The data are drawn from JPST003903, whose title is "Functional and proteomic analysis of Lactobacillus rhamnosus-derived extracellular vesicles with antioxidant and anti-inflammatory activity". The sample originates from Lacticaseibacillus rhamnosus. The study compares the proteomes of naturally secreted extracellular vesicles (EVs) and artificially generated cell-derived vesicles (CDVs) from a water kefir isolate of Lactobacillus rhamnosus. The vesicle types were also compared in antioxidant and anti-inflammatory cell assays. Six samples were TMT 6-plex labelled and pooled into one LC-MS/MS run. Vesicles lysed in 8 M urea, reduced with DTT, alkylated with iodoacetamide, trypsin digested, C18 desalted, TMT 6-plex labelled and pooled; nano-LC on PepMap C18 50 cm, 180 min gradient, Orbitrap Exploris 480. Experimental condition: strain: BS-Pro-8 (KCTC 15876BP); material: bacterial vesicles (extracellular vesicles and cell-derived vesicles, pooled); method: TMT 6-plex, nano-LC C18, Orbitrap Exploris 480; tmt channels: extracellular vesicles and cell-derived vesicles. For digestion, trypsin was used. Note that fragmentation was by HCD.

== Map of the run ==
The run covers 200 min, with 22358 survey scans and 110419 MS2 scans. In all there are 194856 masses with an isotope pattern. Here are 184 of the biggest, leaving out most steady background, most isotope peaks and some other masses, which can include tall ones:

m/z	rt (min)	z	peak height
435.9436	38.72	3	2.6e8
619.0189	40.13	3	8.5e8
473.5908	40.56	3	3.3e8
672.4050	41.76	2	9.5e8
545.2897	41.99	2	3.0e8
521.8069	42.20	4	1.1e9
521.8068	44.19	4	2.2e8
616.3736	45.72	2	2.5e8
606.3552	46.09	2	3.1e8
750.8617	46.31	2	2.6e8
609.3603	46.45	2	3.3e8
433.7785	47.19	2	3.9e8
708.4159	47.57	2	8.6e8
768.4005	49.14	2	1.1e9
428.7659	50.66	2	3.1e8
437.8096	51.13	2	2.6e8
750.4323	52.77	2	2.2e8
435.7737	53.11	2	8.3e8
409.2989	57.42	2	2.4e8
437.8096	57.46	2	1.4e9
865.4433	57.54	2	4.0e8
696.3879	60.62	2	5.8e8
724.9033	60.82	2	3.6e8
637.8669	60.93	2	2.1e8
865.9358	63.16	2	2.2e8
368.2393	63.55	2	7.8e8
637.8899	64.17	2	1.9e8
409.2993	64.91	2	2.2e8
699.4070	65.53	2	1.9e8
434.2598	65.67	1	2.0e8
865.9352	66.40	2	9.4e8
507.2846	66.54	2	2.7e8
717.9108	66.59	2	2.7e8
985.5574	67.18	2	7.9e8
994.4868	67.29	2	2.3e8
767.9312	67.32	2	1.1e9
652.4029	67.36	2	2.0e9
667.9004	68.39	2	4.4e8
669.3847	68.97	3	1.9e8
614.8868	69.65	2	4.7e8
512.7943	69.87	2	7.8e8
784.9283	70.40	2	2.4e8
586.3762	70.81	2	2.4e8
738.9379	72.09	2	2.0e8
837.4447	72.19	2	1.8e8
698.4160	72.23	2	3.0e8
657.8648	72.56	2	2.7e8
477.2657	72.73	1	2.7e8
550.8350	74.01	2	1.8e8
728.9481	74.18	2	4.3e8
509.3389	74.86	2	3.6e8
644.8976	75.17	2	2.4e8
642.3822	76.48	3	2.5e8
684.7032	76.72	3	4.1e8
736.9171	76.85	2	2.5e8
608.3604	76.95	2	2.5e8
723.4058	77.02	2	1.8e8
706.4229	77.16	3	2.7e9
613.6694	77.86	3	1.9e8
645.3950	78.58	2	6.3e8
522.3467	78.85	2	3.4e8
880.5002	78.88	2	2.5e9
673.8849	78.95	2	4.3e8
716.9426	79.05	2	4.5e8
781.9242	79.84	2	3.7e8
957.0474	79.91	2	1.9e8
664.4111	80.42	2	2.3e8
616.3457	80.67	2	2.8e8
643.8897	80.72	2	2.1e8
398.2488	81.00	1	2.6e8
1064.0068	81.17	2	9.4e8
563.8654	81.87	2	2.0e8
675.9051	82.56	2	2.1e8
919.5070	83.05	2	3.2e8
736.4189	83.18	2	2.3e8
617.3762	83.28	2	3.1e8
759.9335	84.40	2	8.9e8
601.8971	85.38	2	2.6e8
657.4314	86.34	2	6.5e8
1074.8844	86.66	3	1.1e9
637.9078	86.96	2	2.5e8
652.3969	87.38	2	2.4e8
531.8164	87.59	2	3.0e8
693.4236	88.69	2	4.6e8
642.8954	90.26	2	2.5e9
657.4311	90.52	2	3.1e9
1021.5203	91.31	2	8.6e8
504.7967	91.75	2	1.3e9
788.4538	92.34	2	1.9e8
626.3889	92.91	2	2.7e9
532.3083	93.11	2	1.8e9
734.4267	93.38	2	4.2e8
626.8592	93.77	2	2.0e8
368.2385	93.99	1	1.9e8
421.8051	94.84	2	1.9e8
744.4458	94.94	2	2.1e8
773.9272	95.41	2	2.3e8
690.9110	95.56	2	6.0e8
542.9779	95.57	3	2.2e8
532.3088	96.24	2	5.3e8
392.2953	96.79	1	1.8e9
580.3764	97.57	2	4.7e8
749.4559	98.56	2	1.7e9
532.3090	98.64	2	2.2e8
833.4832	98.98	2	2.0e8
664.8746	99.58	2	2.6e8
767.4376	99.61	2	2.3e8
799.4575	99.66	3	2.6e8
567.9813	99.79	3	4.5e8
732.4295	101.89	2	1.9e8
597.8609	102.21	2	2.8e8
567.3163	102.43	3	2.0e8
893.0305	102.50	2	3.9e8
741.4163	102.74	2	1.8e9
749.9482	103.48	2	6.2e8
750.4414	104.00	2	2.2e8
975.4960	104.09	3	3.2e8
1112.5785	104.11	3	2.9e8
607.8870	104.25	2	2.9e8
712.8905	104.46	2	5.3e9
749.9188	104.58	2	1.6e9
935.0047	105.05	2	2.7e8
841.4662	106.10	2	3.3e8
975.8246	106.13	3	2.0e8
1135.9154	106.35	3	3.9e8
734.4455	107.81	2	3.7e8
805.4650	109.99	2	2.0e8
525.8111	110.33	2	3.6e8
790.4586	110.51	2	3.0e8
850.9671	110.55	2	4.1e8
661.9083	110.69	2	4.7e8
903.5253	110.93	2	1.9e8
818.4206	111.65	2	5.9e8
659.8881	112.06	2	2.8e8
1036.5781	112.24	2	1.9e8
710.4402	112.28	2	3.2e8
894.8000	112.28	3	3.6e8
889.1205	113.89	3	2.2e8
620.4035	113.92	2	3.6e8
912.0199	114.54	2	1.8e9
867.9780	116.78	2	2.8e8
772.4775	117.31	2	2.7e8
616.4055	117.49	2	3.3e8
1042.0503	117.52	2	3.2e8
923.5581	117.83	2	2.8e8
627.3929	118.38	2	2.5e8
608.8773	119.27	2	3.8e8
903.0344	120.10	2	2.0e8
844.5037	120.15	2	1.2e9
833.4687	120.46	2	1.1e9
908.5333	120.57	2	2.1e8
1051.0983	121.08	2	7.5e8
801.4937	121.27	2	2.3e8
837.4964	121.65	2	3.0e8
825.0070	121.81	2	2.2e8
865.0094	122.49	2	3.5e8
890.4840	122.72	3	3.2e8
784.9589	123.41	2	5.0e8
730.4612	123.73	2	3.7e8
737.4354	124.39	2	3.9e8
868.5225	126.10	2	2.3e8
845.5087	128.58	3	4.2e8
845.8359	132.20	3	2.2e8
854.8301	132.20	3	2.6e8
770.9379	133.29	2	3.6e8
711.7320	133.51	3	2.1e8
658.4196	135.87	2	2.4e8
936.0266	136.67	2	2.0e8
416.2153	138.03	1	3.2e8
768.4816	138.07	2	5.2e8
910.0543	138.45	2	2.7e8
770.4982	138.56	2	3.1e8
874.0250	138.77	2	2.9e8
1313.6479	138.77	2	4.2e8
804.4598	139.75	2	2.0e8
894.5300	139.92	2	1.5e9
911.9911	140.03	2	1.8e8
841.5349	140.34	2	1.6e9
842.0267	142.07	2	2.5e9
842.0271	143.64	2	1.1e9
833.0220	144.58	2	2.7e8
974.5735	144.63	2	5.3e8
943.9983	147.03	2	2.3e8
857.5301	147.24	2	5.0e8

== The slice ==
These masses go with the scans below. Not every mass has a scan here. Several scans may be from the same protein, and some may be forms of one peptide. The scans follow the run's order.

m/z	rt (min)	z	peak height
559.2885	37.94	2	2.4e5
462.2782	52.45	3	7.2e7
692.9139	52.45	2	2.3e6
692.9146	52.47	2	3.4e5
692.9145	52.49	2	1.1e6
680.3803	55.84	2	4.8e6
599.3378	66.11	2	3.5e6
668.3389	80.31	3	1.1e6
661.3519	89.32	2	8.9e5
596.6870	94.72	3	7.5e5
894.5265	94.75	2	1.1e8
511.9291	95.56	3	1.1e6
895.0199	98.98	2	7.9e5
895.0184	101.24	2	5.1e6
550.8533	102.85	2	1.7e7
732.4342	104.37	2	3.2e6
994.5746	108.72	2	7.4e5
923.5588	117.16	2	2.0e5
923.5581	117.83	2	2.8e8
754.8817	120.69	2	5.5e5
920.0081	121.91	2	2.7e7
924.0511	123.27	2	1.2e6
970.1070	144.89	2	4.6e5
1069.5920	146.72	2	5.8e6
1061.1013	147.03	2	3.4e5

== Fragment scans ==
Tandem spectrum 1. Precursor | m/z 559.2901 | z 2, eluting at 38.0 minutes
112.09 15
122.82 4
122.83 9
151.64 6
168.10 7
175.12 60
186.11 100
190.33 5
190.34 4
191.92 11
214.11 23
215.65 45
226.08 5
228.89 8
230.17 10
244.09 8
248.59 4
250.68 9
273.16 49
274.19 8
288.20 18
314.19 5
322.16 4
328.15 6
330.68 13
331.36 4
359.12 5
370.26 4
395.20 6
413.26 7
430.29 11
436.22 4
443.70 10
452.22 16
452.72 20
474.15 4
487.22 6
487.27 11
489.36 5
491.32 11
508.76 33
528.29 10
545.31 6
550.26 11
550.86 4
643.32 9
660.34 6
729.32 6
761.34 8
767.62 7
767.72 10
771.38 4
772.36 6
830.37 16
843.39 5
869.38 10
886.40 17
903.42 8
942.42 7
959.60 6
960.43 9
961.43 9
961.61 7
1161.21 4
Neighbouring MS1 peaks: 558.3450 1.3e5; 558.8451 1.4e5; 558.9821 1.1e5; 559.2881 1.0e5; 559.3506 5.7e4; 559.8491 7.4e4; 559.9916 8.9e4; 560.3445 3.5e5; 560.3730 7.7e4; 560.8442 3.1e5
Fragment ions: -
First choice: none found

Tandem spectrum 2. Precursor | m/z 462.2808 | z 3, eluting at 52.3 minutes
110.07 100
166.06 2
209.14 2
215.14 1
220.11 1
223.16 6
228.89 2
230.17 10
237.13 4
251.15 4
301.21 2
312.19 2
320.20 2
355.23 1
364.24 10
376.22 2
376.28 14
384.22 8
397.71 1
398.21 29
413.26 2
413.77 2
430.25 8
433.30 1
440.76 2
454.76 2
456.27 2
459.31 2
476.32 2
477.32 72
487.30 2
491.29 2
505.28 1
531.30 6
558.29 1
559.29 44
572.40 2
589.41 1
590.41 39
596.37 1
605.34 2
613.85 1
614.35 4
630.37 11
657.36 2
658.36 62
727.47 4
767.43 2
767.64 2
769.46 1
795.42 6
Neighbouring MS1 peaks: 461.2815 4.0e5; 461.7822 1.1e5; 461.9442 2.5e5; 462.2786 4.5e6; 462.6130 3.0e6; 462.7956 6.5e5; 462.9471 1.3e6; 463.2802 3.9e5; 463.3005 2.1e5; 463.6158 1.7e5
Fragment ions:
110.07: immonium H
477.32: y2
658.36: b4
559.29: b3
590.41: y3
398.21: b5^2+
376.28: y1
630.37: a4
230.17: whole tag
364.24: y4^2+
430.25: b2
223.16: HI-CO internal
795.42: b5
531.30: a3
727.47: y4
251.15: HI internal
237.13: VH internal
301.21: b1
572.40: y3-H2O
454.76: b6^2+
456.27: precursor-H2O^3+
459.31: y2-H2O
209.14: VH-CO internal
767.43: a5
413.77: y5^2+
355.23: y4-H2O^2+
215.14: IT internal
505.28: b7^2+
First choice: [TMT6plex]-AEEVHITK[TMT6plex] [99%]
From: PTS mannose family transporter subunit IID (BWR10_13895, A0A0E3CLY7)

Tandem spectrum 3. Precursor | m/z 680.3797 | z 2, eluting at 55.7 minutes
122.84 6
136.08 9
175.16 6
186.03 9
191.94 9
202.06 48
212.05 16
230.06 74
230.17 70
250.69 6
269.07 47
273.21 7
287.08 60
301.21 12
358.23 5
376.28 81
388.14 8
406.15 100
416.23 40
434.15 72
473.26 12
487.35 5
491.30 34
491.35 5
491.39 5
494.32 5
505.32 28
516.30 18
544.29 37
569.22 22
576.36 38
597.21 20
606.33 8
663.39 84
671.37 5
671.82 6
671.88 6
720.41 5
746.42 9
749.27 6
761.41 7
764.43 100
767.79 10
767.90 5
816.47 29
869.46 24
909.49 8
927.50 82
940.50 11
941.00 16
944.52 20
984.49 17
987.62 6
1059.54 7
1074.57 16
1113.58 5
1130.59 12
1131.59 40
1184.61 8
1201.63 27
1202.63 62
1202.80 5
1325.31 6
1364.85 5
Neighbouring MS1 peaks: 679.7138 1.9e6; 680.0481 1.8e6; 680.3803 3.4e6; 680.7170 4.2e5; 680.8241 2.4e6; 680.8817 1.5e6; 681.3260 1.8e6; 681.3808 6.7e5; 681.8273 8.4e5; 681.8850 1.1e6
Fragment ions:
927.50: y7-NH3
376.28: y1
230.17: whole tag
416.23: b2
544.29: b4
491.30: y2
816.47: y5
869.46: b7
944.52: y7
516.30: a4
984.49: b8
473.26: b3
301.21: b1
606.33: y3
273.21: a1
1059.54: y8
671.37: precursor-H2O^2+
First choice: [TMT6plex]-AN[Deamidated]GAPIDDK[TMT6plex] [99%]
From: PTS mannose family transporter subunit IID (BWR10_13895, A0A0E3CLY7)

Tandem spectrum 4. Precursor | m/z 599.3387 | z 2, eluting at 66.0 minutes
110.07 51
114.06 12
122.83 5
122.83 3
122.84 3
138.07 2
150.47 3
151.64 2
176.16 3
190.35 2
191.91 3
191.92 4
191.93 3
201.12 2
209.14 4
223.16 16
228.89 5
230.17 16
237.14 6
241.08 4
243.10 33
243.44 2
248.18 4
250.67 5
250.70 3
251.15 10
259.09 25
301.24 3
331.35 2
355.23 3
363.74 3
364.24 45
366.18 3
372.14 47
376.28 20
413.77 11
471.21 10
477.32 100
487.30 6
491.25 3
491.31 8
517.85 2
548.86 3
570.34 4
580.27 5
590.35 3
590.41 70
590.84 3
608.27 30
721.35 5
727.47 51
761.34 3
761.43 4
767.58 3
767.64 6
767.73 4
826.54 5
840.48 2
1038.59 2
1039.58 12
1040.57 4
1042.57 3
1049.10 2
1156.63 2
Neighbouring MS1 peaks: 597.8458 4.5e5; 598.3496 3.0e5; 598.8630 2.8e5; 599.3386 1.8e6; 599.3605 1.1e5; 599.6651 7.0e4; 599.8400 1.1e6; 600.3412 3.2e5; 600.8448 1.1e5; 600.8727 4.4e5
Relative to scan 2, the neutral mass is about 187.16 Da lighter. The peaks in common include that scan's y1, y2, y3, y4, y4^2+ and y5^2+. Shifted by that mass: that scan's b2 to 243.10, b3 to 372.14, b4 to 471.21, b5 to 608.27.
Fragment ions:
477.32: y2
590.41: y3
110.07: immonium H
727.47: y4
372.14: b3
364.24: y4^2+
243.10: b2
608.27: b5
259.09: EE internal
376.28: y1
230.17: whole tag
223.16: HI-CO internal
114.06: b1
413.77: y5^2+
471.21: b4
251.15: HI internal
237.14: VH internal
721.35: b6
826.54: y5
580.27: a5
241.08: EE-H2O internal
209.14: VH-CO internal
366.18: EVH internal
355.23: y4-H2O^2+
First choice: [Acetyl]-AEEVHITK[TMT6plex] [99%]
From: PTS mannose family transporter subunit IID (BWR10_13895, A0A0E3CLY7)

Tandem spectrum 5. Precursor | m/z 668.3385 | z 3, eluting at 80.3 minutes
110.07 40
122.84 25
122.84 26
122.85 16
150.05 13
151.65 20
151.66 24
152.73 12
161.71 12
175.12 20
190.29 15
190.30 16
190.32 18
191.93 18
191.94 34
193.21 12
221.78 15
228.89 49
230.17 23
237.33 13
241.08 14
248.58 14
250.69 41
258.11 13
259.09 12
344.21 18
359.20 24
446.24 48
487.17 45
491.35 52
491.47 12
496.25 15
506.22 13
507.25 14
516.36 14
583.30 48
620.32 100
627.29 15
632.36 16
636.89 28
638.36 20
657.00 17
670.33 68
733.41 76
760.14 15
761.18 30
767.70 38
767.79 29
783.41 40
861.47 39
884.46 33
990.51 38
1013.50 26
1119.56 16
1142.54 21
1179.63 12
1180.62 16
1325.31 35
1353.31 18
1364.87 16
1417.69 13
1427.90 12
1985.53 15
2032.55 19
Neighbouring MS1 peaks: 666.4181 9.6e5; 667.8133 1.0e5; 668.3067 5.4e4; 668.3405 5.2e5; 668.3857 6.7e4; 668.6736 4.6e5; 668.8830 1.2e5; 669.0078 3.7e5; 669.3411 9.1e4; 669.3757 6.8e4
Fragment ions:
620.32: b3
733.41: b4
670.33: y6
583.30: y5
446.24: y4
110.07: immonium H
783.41: y7
861.47: b5
990.51: b6
884.46: y8
1013.50: y9
359.20: y3
230.17: whole tag
1142.54: y10
175.12: y1
1119.56: b7
627.29: y11-NH3^2+
241.08: EE-H2O internal
507.25: y9^2+
258.11: QE internal
259.09: EE internal
First choice: [TMT6plex]-FNELQEETLSHSPSR [99%]
From: Uncharacterized protein (BWR10_09175, A0A0J6TR86)

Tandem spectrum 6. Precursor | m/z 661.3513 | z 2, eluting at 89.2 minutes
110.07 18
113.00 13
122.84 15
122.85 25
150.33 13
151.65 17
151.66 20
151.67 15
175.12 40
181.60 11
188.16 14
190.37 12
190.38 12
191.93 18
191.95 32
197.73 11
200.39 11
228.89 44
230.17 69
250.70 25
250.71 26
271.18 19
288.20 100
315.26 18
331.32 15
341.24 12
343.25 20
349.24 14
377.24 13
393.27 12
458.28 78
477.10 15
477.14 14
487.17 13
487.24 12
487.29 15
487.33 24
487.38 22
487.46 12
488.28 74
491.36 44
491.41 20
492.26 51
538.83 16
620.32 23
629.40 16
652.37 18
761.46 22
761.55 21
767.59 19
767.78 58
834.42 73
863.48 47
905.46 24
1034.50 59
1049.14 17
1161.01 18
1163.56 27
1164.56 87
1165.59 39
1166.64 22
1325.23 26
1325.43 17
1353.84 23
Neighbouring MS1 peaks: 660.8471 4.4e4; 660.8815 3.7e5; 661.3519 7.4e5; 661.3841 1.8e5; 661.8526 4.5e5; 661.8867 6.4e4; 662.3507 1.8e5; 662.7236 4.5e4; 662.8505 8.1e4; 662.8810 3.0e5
Fragment ions:
288.20: y2
488.28: y4
834.42: b5
230.17: whole tag
1034.50: b7
492.26: b2
175.12: y1
905.46: b6
620.32: b3
271.18: y2-NH3
349.24: a1
377.24: b1
First choice: [TMT6plex]-FDQVDAEIR [95%]
From: Response regulator transcription factor (E6L36_07575, A0A508Z310)

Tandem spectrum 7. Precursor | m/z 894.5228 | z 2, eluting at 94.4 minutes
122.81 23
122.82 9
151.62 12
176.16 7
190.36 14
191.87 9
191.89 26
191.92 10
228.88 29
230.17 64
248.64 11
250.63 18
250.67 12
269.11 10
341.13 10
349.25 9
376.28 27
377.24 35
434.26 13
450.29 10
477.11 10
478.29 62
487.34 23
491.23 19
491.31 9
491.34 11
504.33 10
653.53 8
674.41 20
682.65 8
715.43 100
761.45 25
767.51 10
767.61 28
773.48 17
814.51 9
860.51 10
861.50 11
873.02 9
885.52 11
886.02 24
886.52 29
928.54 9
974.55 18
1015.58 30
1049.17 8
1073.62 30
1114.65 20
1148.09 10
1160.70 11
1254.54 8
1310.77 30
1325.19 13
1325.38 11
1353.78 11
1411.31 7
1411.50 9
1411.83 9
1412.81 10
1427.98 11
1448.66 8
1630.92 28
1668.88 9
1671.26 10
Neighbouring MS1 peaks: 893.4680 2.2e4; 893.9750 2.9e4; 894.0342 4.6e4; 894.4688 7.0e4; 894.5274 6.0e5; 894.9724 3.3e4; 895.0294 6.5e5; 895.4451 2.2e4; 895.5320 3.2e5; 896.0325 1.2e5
Fragment ions:
715.43: y4
230.17: whole tag
478.29: b2
377.24: b1
1073.62: b8
1310.77: y10
1015.58: y7
886.52: precursor-NH3^2+ isotope
376.28: y1
886.02: precursor-NH3^2+
674.41: b4
1114.65: y8
974.55: b7
773.48: b5
885.52: precursor-H2O^2+
450.29: a2
504.33: y2
860.51: b6
349.25: a1
1411.83: y11
928.54: y6
814.51: y5
First choice: [TMT6plex]-FTPVVSNVPNQK[TMT6plex] [99%]
From: PTS mannose family transporter subunit IID (BWR10_13895, A0A0E3CLY7)

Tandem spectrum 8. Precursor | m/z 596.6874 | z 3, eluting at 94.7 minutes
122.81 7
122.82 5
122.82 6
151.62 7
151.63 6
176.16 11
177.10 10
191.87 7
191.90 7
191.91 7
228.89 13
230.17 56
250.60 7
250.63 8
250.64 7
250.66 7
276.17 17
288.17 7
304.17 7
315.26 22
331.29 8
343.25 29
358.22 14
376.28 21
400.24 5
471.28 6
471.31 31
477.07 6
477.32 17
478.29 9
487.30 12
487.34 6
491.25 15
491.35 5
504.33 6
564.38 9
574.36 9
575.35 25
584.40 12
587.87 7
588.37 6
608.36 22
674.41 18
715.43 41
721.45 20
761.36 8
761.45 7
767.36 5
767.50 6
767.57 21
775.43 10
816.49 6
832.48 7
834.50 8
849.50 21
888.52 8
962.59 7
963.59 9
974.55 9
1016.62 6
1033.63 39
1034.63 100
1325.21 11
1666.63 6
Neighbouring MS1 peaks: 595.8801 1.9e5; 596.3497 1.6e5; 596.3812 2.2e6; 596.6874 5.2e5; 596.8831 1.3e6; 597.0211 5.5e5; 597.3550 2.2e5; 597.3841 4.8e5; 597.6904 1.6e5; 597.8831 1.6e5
The same neutral mass as scan 7, at another charge and at about the same time. The peaks in common include scan 7's b2, b4, b7, y1, y2 and y4.
Fragment ions:
230.17: whole tag
715.43: y4
376.28: y1
674.41: b4
358.22: y4^2+
487.30: y2-NH3
478.29: b2
974.55: b7
504.33: y2
471.28: y11^3+
First choice: [TMT6plex]-FTPVVSNVPNQK[TMT6plex] [90%]
From: PTS mannose family transporter subunit IID (BWR10_13895, A0A0E3CLY7)

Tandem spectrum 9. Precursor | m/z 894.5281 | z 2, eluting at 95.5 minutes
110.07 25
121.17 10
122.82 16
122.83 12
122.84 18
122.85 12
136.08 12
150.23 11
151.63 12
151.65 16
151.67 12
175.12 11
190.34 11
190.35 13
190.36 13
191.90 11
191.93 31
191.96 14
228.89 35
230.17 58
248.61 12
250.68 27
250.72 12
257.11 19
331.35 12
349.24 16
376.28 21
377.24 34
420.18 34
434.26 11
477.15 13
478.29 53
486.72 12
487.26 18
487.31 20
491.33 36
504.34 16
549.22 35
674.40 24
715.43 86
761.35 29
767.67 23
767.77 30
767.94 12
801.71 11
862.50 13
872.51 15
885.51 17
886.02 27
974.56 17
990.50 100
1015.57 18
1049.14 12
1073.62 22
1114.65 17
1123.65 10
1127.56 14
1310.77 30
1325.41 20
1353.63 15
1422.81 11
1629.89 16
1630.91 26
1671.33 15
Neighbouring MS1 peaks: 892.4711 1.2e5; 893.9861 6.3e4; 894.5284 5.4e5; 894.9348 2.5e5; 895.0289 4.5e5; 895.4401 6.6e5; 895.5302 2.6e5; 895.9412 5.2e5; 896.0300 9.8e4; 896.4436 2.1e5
Same neutral mass as scan 8, in a different charge state. Shared peaks include that scan's b2, b4, b7, y1, y2 and y4.
Fragment ions:
715.43: y4
230.17: whole tag
478.29: b2
377.24: b1
1310.77: y10
886.02: precursor-NH3^2+
674.40: b4
1073.62: b8
376.28: y1
487.31: y2-NH3
1015.57: y7
885.51: precursor-H2O^2+
974.56: b7
1114.65: y8
504.34: y2
349.24: a1
First choice: [TMT6plex]-FTPVVSNVPNQK[TMT6plex] [99%]
From: PTS mannose family transporter subunit IID (BWR10_13895, A0A0E3CLY7)

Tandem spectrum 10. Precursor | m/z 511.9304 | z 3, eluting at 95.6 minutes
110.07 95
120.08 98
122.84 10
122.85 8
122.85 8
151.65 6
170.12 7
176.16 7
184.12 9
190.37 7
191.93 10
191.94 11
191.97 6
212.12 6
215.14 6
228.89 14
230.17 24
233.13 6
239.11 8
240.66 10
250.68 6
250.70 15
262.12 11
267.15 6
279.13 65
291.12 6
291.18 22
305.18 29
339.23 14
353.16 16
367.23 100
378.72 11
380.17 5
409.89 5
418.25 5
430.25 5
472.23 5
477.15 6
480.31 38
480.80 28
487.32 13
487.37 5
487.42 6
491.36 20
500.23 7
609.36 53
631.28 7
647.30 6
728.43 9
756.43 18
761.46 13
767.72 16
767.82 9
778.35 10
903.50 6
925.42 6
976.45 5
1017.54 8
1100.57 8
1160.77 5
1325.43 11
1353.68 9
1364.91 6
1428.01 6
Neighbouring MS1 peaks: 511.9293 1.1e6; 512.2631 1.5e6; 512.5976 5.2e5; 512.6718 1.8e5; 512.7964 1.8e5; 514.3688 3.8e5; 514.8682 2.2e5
Fragment ions:
367.23: b1
120.08: immonium F
110.07: immonium H
279.13: y2
609.36: b3
480.31: b2
305.18: b3^2+
230.17: whole tag
756.43: b4
353.16: NTH internal
339.23: a1
378.72: b4^2+
262.12: FN internal
240.66: b2^2+
778.35: y6
184.12: b1^2+
728.43: a4
239.11: TH internal
1017.54: b6
1100.57: b7-H2O
631.28: y5
500.23: FNTH internal
925.42: y7
First choice: [TMT6plex]-HLEFFNTHPY [99%]
From: PTS mannose family transporter subunit IID (BWR10_13895, A0A0E3CLY7)

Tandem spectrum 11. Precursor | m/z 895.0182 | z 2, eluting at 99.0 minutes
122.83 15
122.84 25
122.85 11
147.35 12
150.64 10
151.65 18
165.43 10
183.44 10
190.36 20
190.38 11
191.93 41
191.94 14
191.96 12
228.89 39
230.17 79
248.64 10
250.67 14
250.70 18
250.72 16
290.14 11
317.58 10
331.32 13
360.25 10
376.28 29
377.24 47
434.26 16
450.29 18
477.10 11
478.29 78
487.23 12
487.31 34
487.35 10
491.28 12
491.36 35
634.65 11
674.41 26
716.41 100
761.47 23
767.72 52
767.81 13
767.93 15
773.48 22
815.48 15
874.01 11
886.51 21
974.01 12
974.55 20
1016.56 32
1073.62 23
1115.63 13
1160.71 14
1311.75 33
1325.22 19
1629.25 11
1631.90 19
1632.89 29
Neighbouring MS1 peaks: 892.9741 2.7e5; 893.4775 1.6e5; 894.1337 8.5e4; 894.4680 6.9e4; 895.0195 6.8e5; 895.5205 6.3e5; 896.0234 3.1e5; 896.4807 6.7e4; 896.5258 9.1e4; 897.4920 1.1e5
Relative to scan 9, the neutral mass is about 0.98 Da heavier. Shared peaks include scan 9's b1, b2, b4, b7, b8 and y1. Shifted by that mass: scan 9's y4 to 716.41, y7 to 1016.56, y8 to 1115.63, y10 to 1311.75.
Fragment ions:
716.41: y4
230.17: whole tag
478.29: b2
377.24: b1
487.31: y2-NH3
1311.75: y10
1016.56: y7
376.28: y1
674.41: b4
1073.62: b8
773.48: b5
886.51: precursor-NH3^2+
974.55: b7
450.29: a2
815.48: y5
1115.63: y8
First choice: [TMT6plex]-FTPVVSNVPN[Deamidated]QK[TMT6plex] [60%]; or [TMT6plex]-FTPVVSNVPNQ[Deamidated]K[TMT6plex] [30%]
From: PTS mannose family transporter subunit IID (BWR10_13895, A0A0E3CLY7)

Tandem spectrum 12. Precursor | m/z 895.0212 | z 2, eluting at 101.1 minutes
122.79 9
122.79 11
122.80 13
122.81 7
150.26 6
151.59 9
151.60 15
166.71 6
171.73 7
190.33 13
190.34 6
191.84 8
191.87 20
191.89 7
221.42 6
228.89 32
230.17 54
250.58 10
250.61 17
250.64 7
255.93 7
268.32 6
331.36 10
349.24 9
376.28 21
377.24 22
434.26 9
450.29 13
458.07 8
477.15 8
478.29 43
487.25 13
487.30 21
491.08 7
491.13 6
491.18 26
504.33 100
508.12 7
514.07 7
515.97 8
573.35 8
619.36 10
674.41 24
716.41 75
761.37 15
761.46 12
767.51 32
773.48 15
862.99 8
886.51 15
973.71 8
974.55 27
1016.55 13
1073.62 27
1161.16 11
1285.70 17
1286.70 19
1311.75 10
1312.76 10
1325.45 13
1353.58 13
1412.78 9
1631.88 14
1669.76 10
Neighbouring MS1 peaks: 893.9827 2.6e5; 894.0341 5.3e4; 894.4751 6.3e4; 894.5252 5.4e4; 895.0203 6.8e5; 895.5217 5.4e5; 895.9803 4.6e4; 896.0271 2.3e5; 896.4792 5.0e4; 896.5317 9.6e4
Compared with scan 9, this peptide measures about 0.99 Da heavier. The peaks in common include that scan's b1, b2, b4, b7, b8, y1 and y2. Shifted by that mass: scan 9's y4 to 716.41, y7 to 1016.55, y10 to 1311.75.
Fragment ions:
504.33: y2
716.41: y4
230.17: whole tag
478.29: b2
974.55: b7
1073.62: b8
674.41: b4
377.24: b1
376.28: y1
1286.70: b10 isotope
1285.70: b10
773.48: b5
886.51: precursor-NH3^2+
1016.55: y7
450.29: a2
1312.76: y10 isotope
1311.75: y10
619.36: y3
349.24: a1
First choice: [TMT6plex]-FTPVVSNVPN[Deamidated]QK[TMT6plex] [99%]
From: PTS mannose family transporter subunit IID (BWR10_13895, A0A0E3CLY7)

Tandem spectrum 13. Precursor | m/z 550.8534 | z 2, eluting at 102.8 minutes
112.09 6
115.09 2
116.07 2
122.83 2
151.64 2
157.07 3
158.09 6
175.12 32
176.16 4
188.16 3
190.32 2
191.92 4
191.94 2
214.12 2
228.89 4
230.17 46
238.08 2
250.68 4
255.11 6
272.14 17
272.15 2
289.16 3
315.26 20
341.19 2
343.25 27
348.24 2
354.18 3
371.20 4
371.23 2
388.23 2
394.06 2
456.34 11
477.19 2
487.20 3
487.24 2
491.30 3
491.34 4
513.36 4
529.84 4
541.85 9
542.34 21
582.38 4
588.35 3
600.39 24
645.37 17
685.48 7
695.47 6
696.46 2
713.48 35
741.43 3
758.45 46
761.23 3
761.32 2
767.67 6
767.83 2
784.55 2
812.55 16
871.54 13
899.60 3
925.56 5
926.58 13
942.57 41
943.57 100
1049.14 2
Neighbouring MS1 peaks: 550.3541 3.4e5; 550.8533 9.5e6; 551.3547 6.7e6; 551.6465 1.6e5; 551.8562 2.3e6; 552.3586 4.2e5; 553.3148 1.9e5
Fragment ions:
758.45: y7
230.17: whole tag
713.48: b5
175.12: y1
343.25: b1
600.39: b4
542.34: precursor-NH3^2+
315.26: a1
645.37: y6
272.14: y2-NH3
812.55: b6
926.58: b7
456.34: b2
541.85: precursor-H2O^2+
685.48: a5
112.09: immonium R-NH3
158.09: y1-NH3
695.47: b5-H2O
513.36: b3
582.38: b4-H2O
371.20: y3-NH3
289.16: y2
588.35: y5
741.43: y7-NH3
214.12: VN internal
388.23: y3
784.55: a6
371.23: LGSL internal
First choice: [TMT6plex]-ILGSLVNR [99%]
From: PTS mannose family transporter subunit IID (BWR10_13895, A0A0E3CLY7)

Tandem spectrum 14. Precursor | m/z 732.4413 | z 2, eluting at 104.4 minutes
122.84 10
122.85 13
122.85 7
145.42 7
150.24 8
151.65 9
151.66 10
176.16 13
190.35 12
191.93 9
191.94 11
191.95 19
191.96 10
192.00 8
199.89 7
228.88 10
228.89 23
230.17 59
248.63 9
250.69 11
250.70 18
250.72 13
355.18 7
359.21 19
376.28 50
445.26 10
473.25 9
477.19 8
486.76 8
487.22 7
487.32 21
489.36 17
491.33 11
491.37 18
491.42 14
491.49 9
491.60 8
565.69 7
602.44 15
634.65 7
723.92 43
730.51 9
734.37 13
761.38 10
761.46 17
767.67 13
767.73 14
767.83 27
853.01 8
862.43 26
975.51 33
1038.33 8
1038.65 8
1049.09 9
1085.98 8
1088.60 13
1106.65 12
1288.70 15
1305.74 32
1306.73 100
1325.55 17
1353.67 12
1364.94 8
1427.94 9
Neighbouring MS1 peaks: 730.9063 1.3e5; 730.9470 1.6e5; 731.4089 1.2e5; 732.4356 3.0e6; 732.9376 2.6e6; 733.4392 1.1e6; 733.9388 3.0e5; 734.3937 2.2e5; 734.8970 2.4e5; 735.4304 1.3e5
Fragment ions:
230.17: whole tag
376.28: y1
723.92: precursor-NH3^2+
975.51: b6
862.43: b5
359.21: b1
489.36: y2
602.44: y3
734.37: b4
1088.60: b7
445.26: a2
473.25: b2
730.51: y4
First choice: [TMT6plex]-ENFNQLLK[TMT6plex] [90%]
From: Uncharacterized protein (BWR10_09175, A0A0J6TR86)

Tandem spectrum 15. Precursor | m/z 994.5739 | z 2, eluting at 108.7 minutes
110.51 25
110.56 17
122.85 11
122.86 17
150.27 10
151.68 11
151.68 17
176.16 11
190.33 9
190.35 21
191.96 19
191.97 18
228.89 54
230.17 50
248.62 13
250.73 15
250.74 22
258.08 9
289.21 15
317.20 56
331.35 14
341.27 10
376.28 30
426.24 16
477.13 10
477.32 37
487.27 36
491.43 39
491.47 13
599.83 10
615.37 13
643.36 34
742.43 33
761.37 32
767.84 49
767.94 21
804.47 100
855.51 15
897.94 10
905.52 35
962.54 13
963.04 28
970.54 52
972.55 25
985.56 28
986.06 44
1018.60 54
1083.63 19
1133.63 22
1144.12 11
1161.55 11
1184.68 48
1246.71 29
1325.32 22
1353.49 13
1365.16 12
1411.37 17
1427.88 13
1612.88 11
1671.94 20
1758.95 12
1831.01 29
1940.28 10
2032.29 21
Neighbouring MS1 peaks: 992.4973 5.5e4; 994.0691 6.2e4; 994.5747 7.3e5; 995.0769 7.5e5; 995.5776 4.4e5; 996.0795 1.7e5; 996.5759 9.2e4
Fragment ions:
804.47: y5
317.20: b1
1018.60: y7
970.54: b7
230.17: whole tag
1184.68: b9
986.06: precursor-NH3^2+
477.32: y2
905.52: y6
643.36: b4
742.43: b5
376.28: y1
1246.71: y9
985.56: precursor-H2O^2+
1133.63: y8
1671.94: y13
1083.63: b8
426.24: PTQV internal
289.21: a1
855.51: b6
615.37: a4
1612.88: b13
First choice: [TMT6plex]-SPTQVIDLTPTETK[TMT6plex] [99%]
From: Response regulator transcription factor (E6L36_07575, A0A508Z310)

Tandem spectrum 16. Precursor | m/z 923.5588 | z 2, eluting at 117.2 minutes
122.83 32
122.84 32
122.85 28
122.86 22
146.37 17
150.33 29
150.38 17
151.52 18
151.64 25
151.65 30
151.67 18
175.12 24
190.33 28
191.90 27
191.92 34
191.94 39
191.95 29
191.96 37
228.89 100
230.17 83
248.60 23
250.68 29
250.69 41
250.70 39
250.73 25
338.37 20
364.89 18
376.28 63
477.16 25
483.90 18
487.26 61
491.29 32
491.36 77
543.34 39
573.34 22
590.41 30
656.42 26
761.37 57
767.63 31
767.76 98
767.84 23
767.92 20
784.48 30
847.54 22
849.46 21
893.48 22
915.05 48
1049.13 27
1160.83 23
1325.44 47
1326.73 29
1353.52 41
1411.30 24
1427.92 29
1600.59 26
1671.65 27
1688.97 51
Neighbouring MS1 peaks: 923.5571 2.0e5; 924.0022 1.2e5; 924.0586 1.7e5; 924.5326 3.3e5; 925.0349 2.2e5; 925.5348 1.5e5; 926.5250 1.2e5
Fragment ions:
230.17: whole tag
376.28: y1
915.05: precursor-NH3^2+
543.34: b3
784.48: b5
590.41: y3
656.42: b4
847.54: y6
First choice: [TMT6plex]-ALELQSQGLSLTK[TMT6plex] [90%]
From: PTS mannose family transporter subunit IID (BWR10_13895, A0A0E3CLY7)

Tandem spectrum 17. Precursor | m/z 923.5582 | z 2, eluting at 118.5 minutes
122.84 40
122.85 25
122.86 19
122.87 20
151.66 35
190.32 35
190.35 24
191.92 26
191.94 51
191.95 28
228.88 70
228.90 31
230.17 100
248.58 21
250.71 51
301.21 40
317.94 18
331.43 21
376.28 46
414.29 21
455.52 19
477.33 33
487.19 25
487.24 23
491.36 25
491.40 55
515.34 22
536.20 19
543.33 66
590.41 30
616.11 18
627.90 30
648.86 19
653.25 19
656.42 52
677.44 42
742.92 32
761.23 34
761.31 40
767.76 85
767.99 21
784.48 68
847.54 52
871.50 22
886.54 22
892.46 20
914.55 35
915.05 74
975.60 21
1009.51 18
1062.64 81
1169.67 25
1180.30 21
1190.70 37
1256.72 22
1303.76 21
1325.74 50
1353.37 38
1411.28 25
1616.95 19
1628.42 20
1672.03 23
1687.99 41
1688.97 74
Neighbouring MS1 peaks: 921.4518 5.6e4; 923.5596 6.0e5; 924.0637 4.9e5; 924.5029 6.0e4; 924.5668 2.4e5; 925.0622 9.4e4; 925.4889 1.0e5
Same precursor as scan 16. Recurring here: scan 16's b3, b4, b5, y1, y3 and y6.
Fragment ions:
230.17: whole tag
1062.64: y8
915.05: precursor-NH3^2+
784.48: b5
543.33: b3
847.54: y6
656.42: b4
376.28: y1
677.44: y4
301.21: b1
1190.70: y9
914.55: precursor-H2O^2+
477.33: y2
590.41: y3
1169.67: b9
1256.72: b10
871.50: b6
515.34: a3
1303.76: y10
975.60: y7
414.29: b2
First choice: [TMT6plex]-ALELQSQGLSLTK[TMT6plex] [99%]
From: PTS mannose family transporter subunit IID (BWR10_13895, A0A0E3CLY7)

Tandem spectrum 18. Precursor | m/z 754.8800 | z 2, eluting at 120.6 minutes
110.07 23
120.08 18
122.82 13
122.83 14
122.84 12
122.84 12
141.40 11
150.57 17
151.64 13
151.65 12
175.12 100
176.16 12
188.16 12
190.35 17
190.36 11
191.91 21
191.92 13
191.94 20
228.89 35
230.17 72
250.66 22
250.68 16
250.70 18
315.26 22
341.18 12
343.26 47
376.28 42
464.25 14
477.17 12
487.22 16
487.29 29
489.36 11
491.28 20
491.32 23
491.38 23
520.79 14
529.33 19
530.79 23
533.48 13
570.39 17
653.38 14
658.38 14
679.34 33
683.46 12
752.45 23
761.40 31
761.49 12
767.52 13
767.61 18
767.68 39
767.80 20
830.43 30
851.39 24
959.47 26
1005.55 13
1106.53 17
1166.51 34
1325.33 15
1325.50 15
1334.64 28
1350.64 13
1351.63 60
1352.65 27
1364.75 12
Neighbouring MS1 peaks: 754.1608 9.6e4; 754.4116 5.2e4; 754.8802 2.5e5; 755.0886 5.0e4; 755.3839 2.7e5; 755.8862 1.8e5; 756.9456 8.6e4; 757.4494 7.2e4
Fragment ions:
175.12: y1
230.17: whole tag
343.26: b1
1166.51: y9
679.34: y5
830.43: b5
1334.64: b9
959.47: b6
851.39: y7
315.26: a1
529.33: b2
120.08: immonium F
1106.53: b7
658.38: b3
First choice: [TMT6plex]-LWEGDEFIDR [99%]
From: Response regulator transcription factor (E6L36_07575, A0A508Z310)

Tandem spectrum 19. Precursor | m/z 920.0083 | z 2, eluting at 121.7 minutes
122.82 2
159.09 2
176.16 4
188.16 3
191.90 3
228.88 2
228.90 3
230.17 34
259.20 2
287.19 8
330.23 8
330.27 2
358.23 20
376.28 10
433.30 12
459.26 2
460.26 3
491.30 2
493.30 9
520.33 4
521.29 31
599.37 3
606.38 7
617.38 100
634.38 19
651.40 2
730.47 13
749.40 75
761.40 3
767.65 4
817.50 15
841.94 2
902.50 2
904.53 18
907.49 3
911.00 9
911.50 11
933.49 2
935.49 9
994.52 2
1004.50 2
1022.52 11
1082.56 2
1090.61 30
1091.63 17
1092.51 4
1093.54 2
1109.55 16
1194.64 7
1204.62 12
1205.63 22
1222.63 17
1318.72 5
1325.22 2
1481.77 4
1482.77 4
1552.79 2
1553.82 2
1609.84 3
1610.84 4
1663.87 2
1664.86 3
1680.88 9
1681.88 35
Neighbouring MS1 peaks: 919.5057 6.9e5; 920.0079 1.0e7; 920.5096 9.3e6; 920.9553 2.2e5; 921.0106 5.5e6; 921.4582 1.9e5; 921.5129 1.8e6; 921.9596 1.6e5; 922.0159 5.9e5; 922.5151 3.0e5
Fragment ions:
617.38: y4
749.40: b5
230.17: whole tag
521.29: b3
1090.61: y8
1205.63: y9
358.23: b2
634.38: b4
904.53: y7
1222.63: b9
1109.55: b8
817.50: y6
730.47: y5
1204.62: b9-H2O
433.30: y2
1022.52: b7
911.50: precursor-H2O^2+ isotope
376.28: y1
935.49: b6
493.30: a3
911.00: precursor-H2O^2+
287.19: b1
330.23: a2
606.38: a4
1194.64: a9
1318.72: y10
1482.77: y11 isotope
1481.77: y11
520.33: y3
907.49: a6
599.37: y4-H2O
1004.50: b7-H2O
994.52: a7
159.09: immonium W
259.20: a1
First choice: [TMT6plex]-GAYIDWSSLPSGK[TMT6plex] [99%]
From: PTS mannose family transporter subunit IID (BWR10_13895, A0A0E3CLY7)

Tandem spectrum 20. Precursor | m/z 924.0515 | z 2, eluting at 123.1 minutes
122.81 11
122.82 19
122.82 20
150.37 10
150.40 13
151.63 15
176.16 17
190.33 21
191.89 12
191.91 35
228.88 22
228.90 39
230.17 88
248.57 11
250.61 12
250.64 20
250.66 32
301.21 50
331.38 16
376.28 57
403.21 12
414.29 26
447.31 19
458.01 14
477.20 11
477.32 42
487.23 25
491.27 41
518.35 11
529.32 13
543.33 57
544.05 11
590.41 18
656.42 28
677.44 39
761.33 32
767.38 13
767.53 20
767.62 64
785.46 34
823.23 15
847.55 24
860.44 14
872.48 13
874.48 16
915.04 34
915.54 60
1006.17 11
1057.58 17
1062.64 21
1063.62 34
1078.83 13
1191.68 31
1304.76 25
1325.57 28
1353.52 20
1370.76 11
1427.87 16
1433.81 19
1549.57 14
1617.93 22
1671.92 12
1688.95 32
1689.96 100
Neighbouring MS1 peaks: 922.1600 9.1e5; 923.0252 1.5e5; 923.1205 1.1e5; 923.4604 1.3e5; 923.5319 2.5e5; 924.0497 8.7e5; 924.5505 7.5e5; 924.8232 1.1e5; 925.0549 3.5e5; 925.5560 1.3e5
Against scan 16, this peptide measures about 0.99 Da heavier. The peaks in common include that scan's b3, b4, y1, y3 and y6. Moved by the same mass: scan 16's b5 to 785.46.
Fragment ions:
230.17: whole tag
915.54: precursor-NH3^2+
543.33: b3
376.28: y1
301.21: b1
477.32: y2
677.44: y4
915.04: precursor-H2O^2+
785.46: b5
1191.68: y9
656.42: b4
414.29: b2
1304.76: y10
847.55: y6
1062.64: y8
1433.81: y11
590.41: y3
1057.58: b8
1370.76: b11
First choice: [TMT6plex]-ALELQ[Deamidated]SQGLSLTK[TMT6plex] [99%]
From: PTS mannose family transporter subunit IID (BWR10_13895, A0A0E3CLY7)

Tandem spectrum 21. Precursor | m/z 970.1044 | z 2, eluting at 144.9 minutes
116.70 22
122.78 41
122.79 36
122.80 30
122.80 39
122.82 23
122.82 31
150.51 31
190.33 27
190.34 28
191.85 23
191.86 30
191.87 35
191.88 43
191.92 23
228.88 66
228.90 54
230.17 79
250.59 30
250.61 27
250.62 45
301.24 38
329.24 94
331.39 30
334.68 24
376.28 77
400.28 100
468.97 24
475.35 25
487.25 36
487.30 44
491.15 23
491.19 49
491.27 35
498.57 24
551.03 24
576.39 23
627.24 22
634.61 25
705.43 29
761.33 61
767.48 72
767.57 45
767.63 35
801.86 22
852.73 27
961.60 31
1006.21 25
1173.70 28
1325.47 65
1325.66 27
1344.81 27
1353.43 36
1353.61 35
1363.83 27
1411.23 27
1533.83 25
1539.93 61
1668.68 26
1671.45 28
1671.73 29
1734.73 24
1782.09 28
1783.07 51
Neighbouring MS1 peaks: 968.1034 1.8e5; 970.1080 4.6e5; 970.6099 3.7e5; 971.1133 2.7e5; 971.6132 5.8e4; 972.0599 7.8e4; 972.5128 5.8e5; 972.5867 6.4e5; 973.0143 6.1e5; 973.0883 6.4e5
Fragment ions:
400.28: b2
329.24: b1
230.17: whole tag
376.28: y1
1539.93: y12
301.24: a1
961.60: precursor-NH3^2+
705.43: y4
1173.70: y8
1363.83: b11
475.35: y2
576.39: y3
First choice: [TMT6plex]-VAPVGLNQLIETVK[TMT6plex] [99%]
From: Response regulator transcription factor (E6L36_07575, A0A508Z310)

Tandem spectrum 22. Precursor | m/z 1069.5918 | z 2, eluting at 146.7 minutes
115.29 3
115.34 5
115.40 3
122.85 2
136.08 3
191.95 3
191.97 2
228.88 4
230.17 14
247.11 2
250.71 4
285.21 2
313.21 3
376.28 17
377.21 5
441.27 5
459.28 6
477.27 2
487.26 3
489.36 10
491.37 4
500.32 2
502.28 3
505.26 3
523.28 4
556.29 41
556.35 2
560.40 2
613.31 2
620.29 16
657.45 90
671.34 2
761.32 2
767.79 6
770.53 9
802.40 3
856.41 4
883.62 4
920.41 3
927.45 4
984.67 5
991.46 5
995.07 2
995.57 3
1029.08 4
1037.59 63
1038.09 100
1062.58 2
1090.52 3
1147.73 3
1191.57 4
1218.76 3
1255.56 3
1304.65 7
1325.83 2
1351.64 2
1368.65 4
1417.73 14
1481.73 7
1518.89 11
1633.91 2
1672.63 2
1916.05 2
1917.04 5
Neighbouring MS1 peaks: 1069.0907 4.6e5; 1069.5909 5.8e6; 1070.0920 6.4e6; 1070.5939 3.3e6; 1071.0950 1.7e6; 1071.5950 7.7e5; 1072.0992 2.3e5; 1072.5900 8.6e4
Fragment ions:
1038.09: precursor-CH4SO^2+ isotope
657.45: y4
1037.59: precursor-CH4SO^2+
556.29: b3-CH4SO
376.28: y1
620.29: b3
1417.73: b11-CH4SO
230.17: whole tag
1518.89: y12
489.36: y2
770.53: y5
1304.65: b10-CH4SO
1481.73: b11
991.46: b7
441.27: b2-CH4SO
984.67: y7
377.21: b1
927.45: b7-CH4SO
856.41: b6-CH4SO
1191.57: b9-CH4SO
1368.65: b10
883.62: y6
1090.52: b8-CH4SO
1147.73: y8
136.08: immonium Y
920.41: b6
1218.76: y9
487.26: b2-H2O
1255.56: b9
505.26: b2
613.31: b4-CH4SO
477.27: a2
560.40: y3
1633.91: y13
First choice: [TMT6plex]-M[Oxidation]QN[Deamidated]GGWAYTLIPALK[TMT6plex] [99%]
From: PTS mannose family transporter subunit IID (BWR10_13895, A0A0E3CLY7)

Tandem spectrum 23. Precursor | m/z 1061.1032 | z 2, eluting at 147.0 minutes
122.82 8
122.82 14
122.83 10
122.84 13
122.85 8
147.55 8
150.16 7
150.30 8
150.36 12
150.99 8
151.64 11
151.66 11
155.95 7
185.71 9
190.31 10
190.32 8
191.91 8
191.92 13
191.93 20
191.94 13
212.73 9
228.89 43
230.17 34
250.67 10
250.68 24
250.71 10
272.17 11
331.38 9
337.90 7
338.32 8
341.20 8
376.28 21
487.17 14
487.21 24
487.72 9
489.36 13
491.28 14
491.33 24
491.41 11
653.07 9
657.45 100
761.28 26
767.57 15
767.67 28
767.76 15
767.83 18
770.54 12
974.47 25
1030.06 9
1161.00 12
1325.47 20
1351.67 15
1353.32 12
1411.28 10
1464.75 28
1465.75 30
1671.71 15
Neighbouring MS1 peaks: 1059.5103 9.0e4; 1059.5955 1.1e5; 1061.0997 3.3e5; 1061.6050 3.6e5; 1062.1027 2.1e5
Relative to scan 22, the neutral mass is about 16.98 Da lighter. Recurring here: scan 22's y1, y2, y4 and y5. Shifted by that mass: that scan's b7 to 974.47, b10 to 1351.67, b11 to 1464.75.
Fragment ions:
657.45: y4
230.17: whole tag
1465.75: b11 isotope
1464.75: b11
974.47: b7
376.28: y1
1351.67: b10
489.36: y2
770.54: y5
First choice: [TMT6plex]-MQNGGWAYTLIPALK[TMT6plex] [80%]
From: PTS mannose family transporter subunit IID (BWR10_13895, A0A0E3CLY7), if the peptide is right

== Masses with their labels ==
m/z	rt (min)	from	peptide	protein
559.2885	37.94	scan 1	unassigned	-
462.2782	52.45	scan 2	[TMT6plex]-AEEVHITK[TMT6plex]	PTS mannose family transporter subunit IID (A0A0E3CLY7)
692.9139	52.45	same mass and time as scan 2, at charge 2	[TMT6plex]-AEEVHITK[TMT6plex]	PTS mannose family transporter subunit IID (A0A0E3CLY7)
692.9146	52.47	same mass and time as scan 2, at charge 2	[TMT6plex]-AEEVHITK[TMT6plex]	PTS mannose family transporter subunit IID (A0A0E3CLY7)
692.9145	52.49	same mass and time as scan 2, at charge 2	[TMT6plex]-AEEVHITK[TMT6plex]	PTS mannose family transporter subunit IID (A0A0E3CLY7)
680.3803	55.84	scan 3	[TMT6plex]-AN[Deamidated]GAPIDDK[TMT6plex]	PTS mannose family transporter subunit IID (A0A0E3CLY7)
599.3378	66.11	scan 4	[Acetyl]-AEEVHITK[TMT6plex]	PTS mannose family transporter subunit IID (A0A0E3CLY7)
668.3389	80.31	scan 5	[TMT6plex]-FNELQEETLSHSPSR	Uncharacterized protein (A0A0J6TR86)
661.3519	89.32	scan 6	[TMT6plex]-FDQVDAEIR	Response regulator transcription factor (A0A508Z310)
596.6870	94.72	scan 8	[TMT6plex]-FTPVVSNVPNQK[TMT6plex]	PTS mannose family transporter subunit IID (A0A0E3CLY7)
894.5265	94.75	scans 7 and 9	[TMT6plex]-FTPVVSNVPNQK[TMT6plex]	PTS mannose family transporter subunit IID (A0A0E3CLY7)
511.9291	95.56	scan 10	[TMT6plex]-HLEFFNTHPY	PTS mannose family transporter subunit IID (A0A0E3CLY7)
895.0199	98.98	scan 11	[TMT6plex]-FTPVVSNVPN[Deamidated]QK[TMT6plex] (site uncertain)	PTS mannose family transporter subunit IID (A0A0E3CLY7)
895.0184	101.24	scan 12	[TMT6plex]-FTPVVSNVPN[Deamidated]QK[TMT6plex]	PTS mannose family transporter subunit IID (A0A0E3CLY7)
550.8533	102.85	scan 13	[TMT6plex]-ILGSLVNR	PTS mannose family transporter subunit IID (A0A0E3CLY7)
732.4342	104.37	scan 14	[TMT6plex]-ENFNQLLK[TMT6plex]	Uncharacterized protein (A0A0J6TR86)
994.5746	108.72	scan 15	[TMT6plex]-SPTQVIDLTPTETK[TMT6plex]	Response regulator transcription factor (A0A508Z310)
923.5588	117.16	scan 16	[TMT6plex]-ALELQSQGLSLTK[TMT6plex]	PTS mannose family transporter subunit IID (A0A0E3CLY7)
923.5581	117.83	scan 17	[TMT6plex]-ALELQSQGLSLTK[TMT6plex]	PTS mannose family transporter subunit IID (A0A0E3CLY7)
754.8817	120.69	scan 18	[TMT6plex]-LWEGDEFIDR	Response regulator transcription factor (A0A508Z310)
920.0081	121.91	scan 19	[TMT6plex]-GAYIDWSSLPSGK[TMT6plex]	PTS mannose family transporter subunit IID (A0A0E3CLY7)
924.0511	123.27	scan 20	[TMT6plex]-ALELQ[Deamidated]SQGLSLTK[TMT6plex]	PTS mannose family transporter subunit IID (A0A0E3CLY7)
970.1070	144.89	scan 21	[TMT6plex]-VAPVGLNQLIETVK[TMT6plex]	Response regulator transcription factor (A0A508Z310)
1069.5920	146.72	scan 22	[TMT6plex]-M[Oxidation]QN[Deamidated]GGWAYTLIPALK[TMT6plex]	PTS mannose family transporter subunit IID (A0A0E3CLY7)
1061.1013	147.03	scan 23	[TMT6plex]-MQNGGWAYTLIPALK[TMT6plex] (uncertain)	PTS mannose family transporter subunit IID (A0A0E3CLY7), if the peptide is right

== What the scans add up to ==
- Scans 2, 3, 4, 7, 8, 9, 10, 11, 12, 13, 16, 17, 19, 20 and 22: 8 peptides of PTS mannose family transporter subunit IID (BWR10_13895, A0A0E3CLY7). These scans cover residues 2-9, 31-45, 61-70, 87-95, 192-199, 205-229 and 235-247 of its 303 residues. Scan 23 may belong here too.
- Scans 5 and 14: 2 peptides of Uncharacterized protein (BWR10_09175, A0A0J6TR86). These scans cover residues 53-75 of its 85 residues.
- Scans 6, 15, 18 and 21: 4 peptides of Response regulator transcription factor (E6L36_07575, A0A508Z310). These scans cover residues 35-43, 146-159, 181-190 and 204-217 of its 231 residues.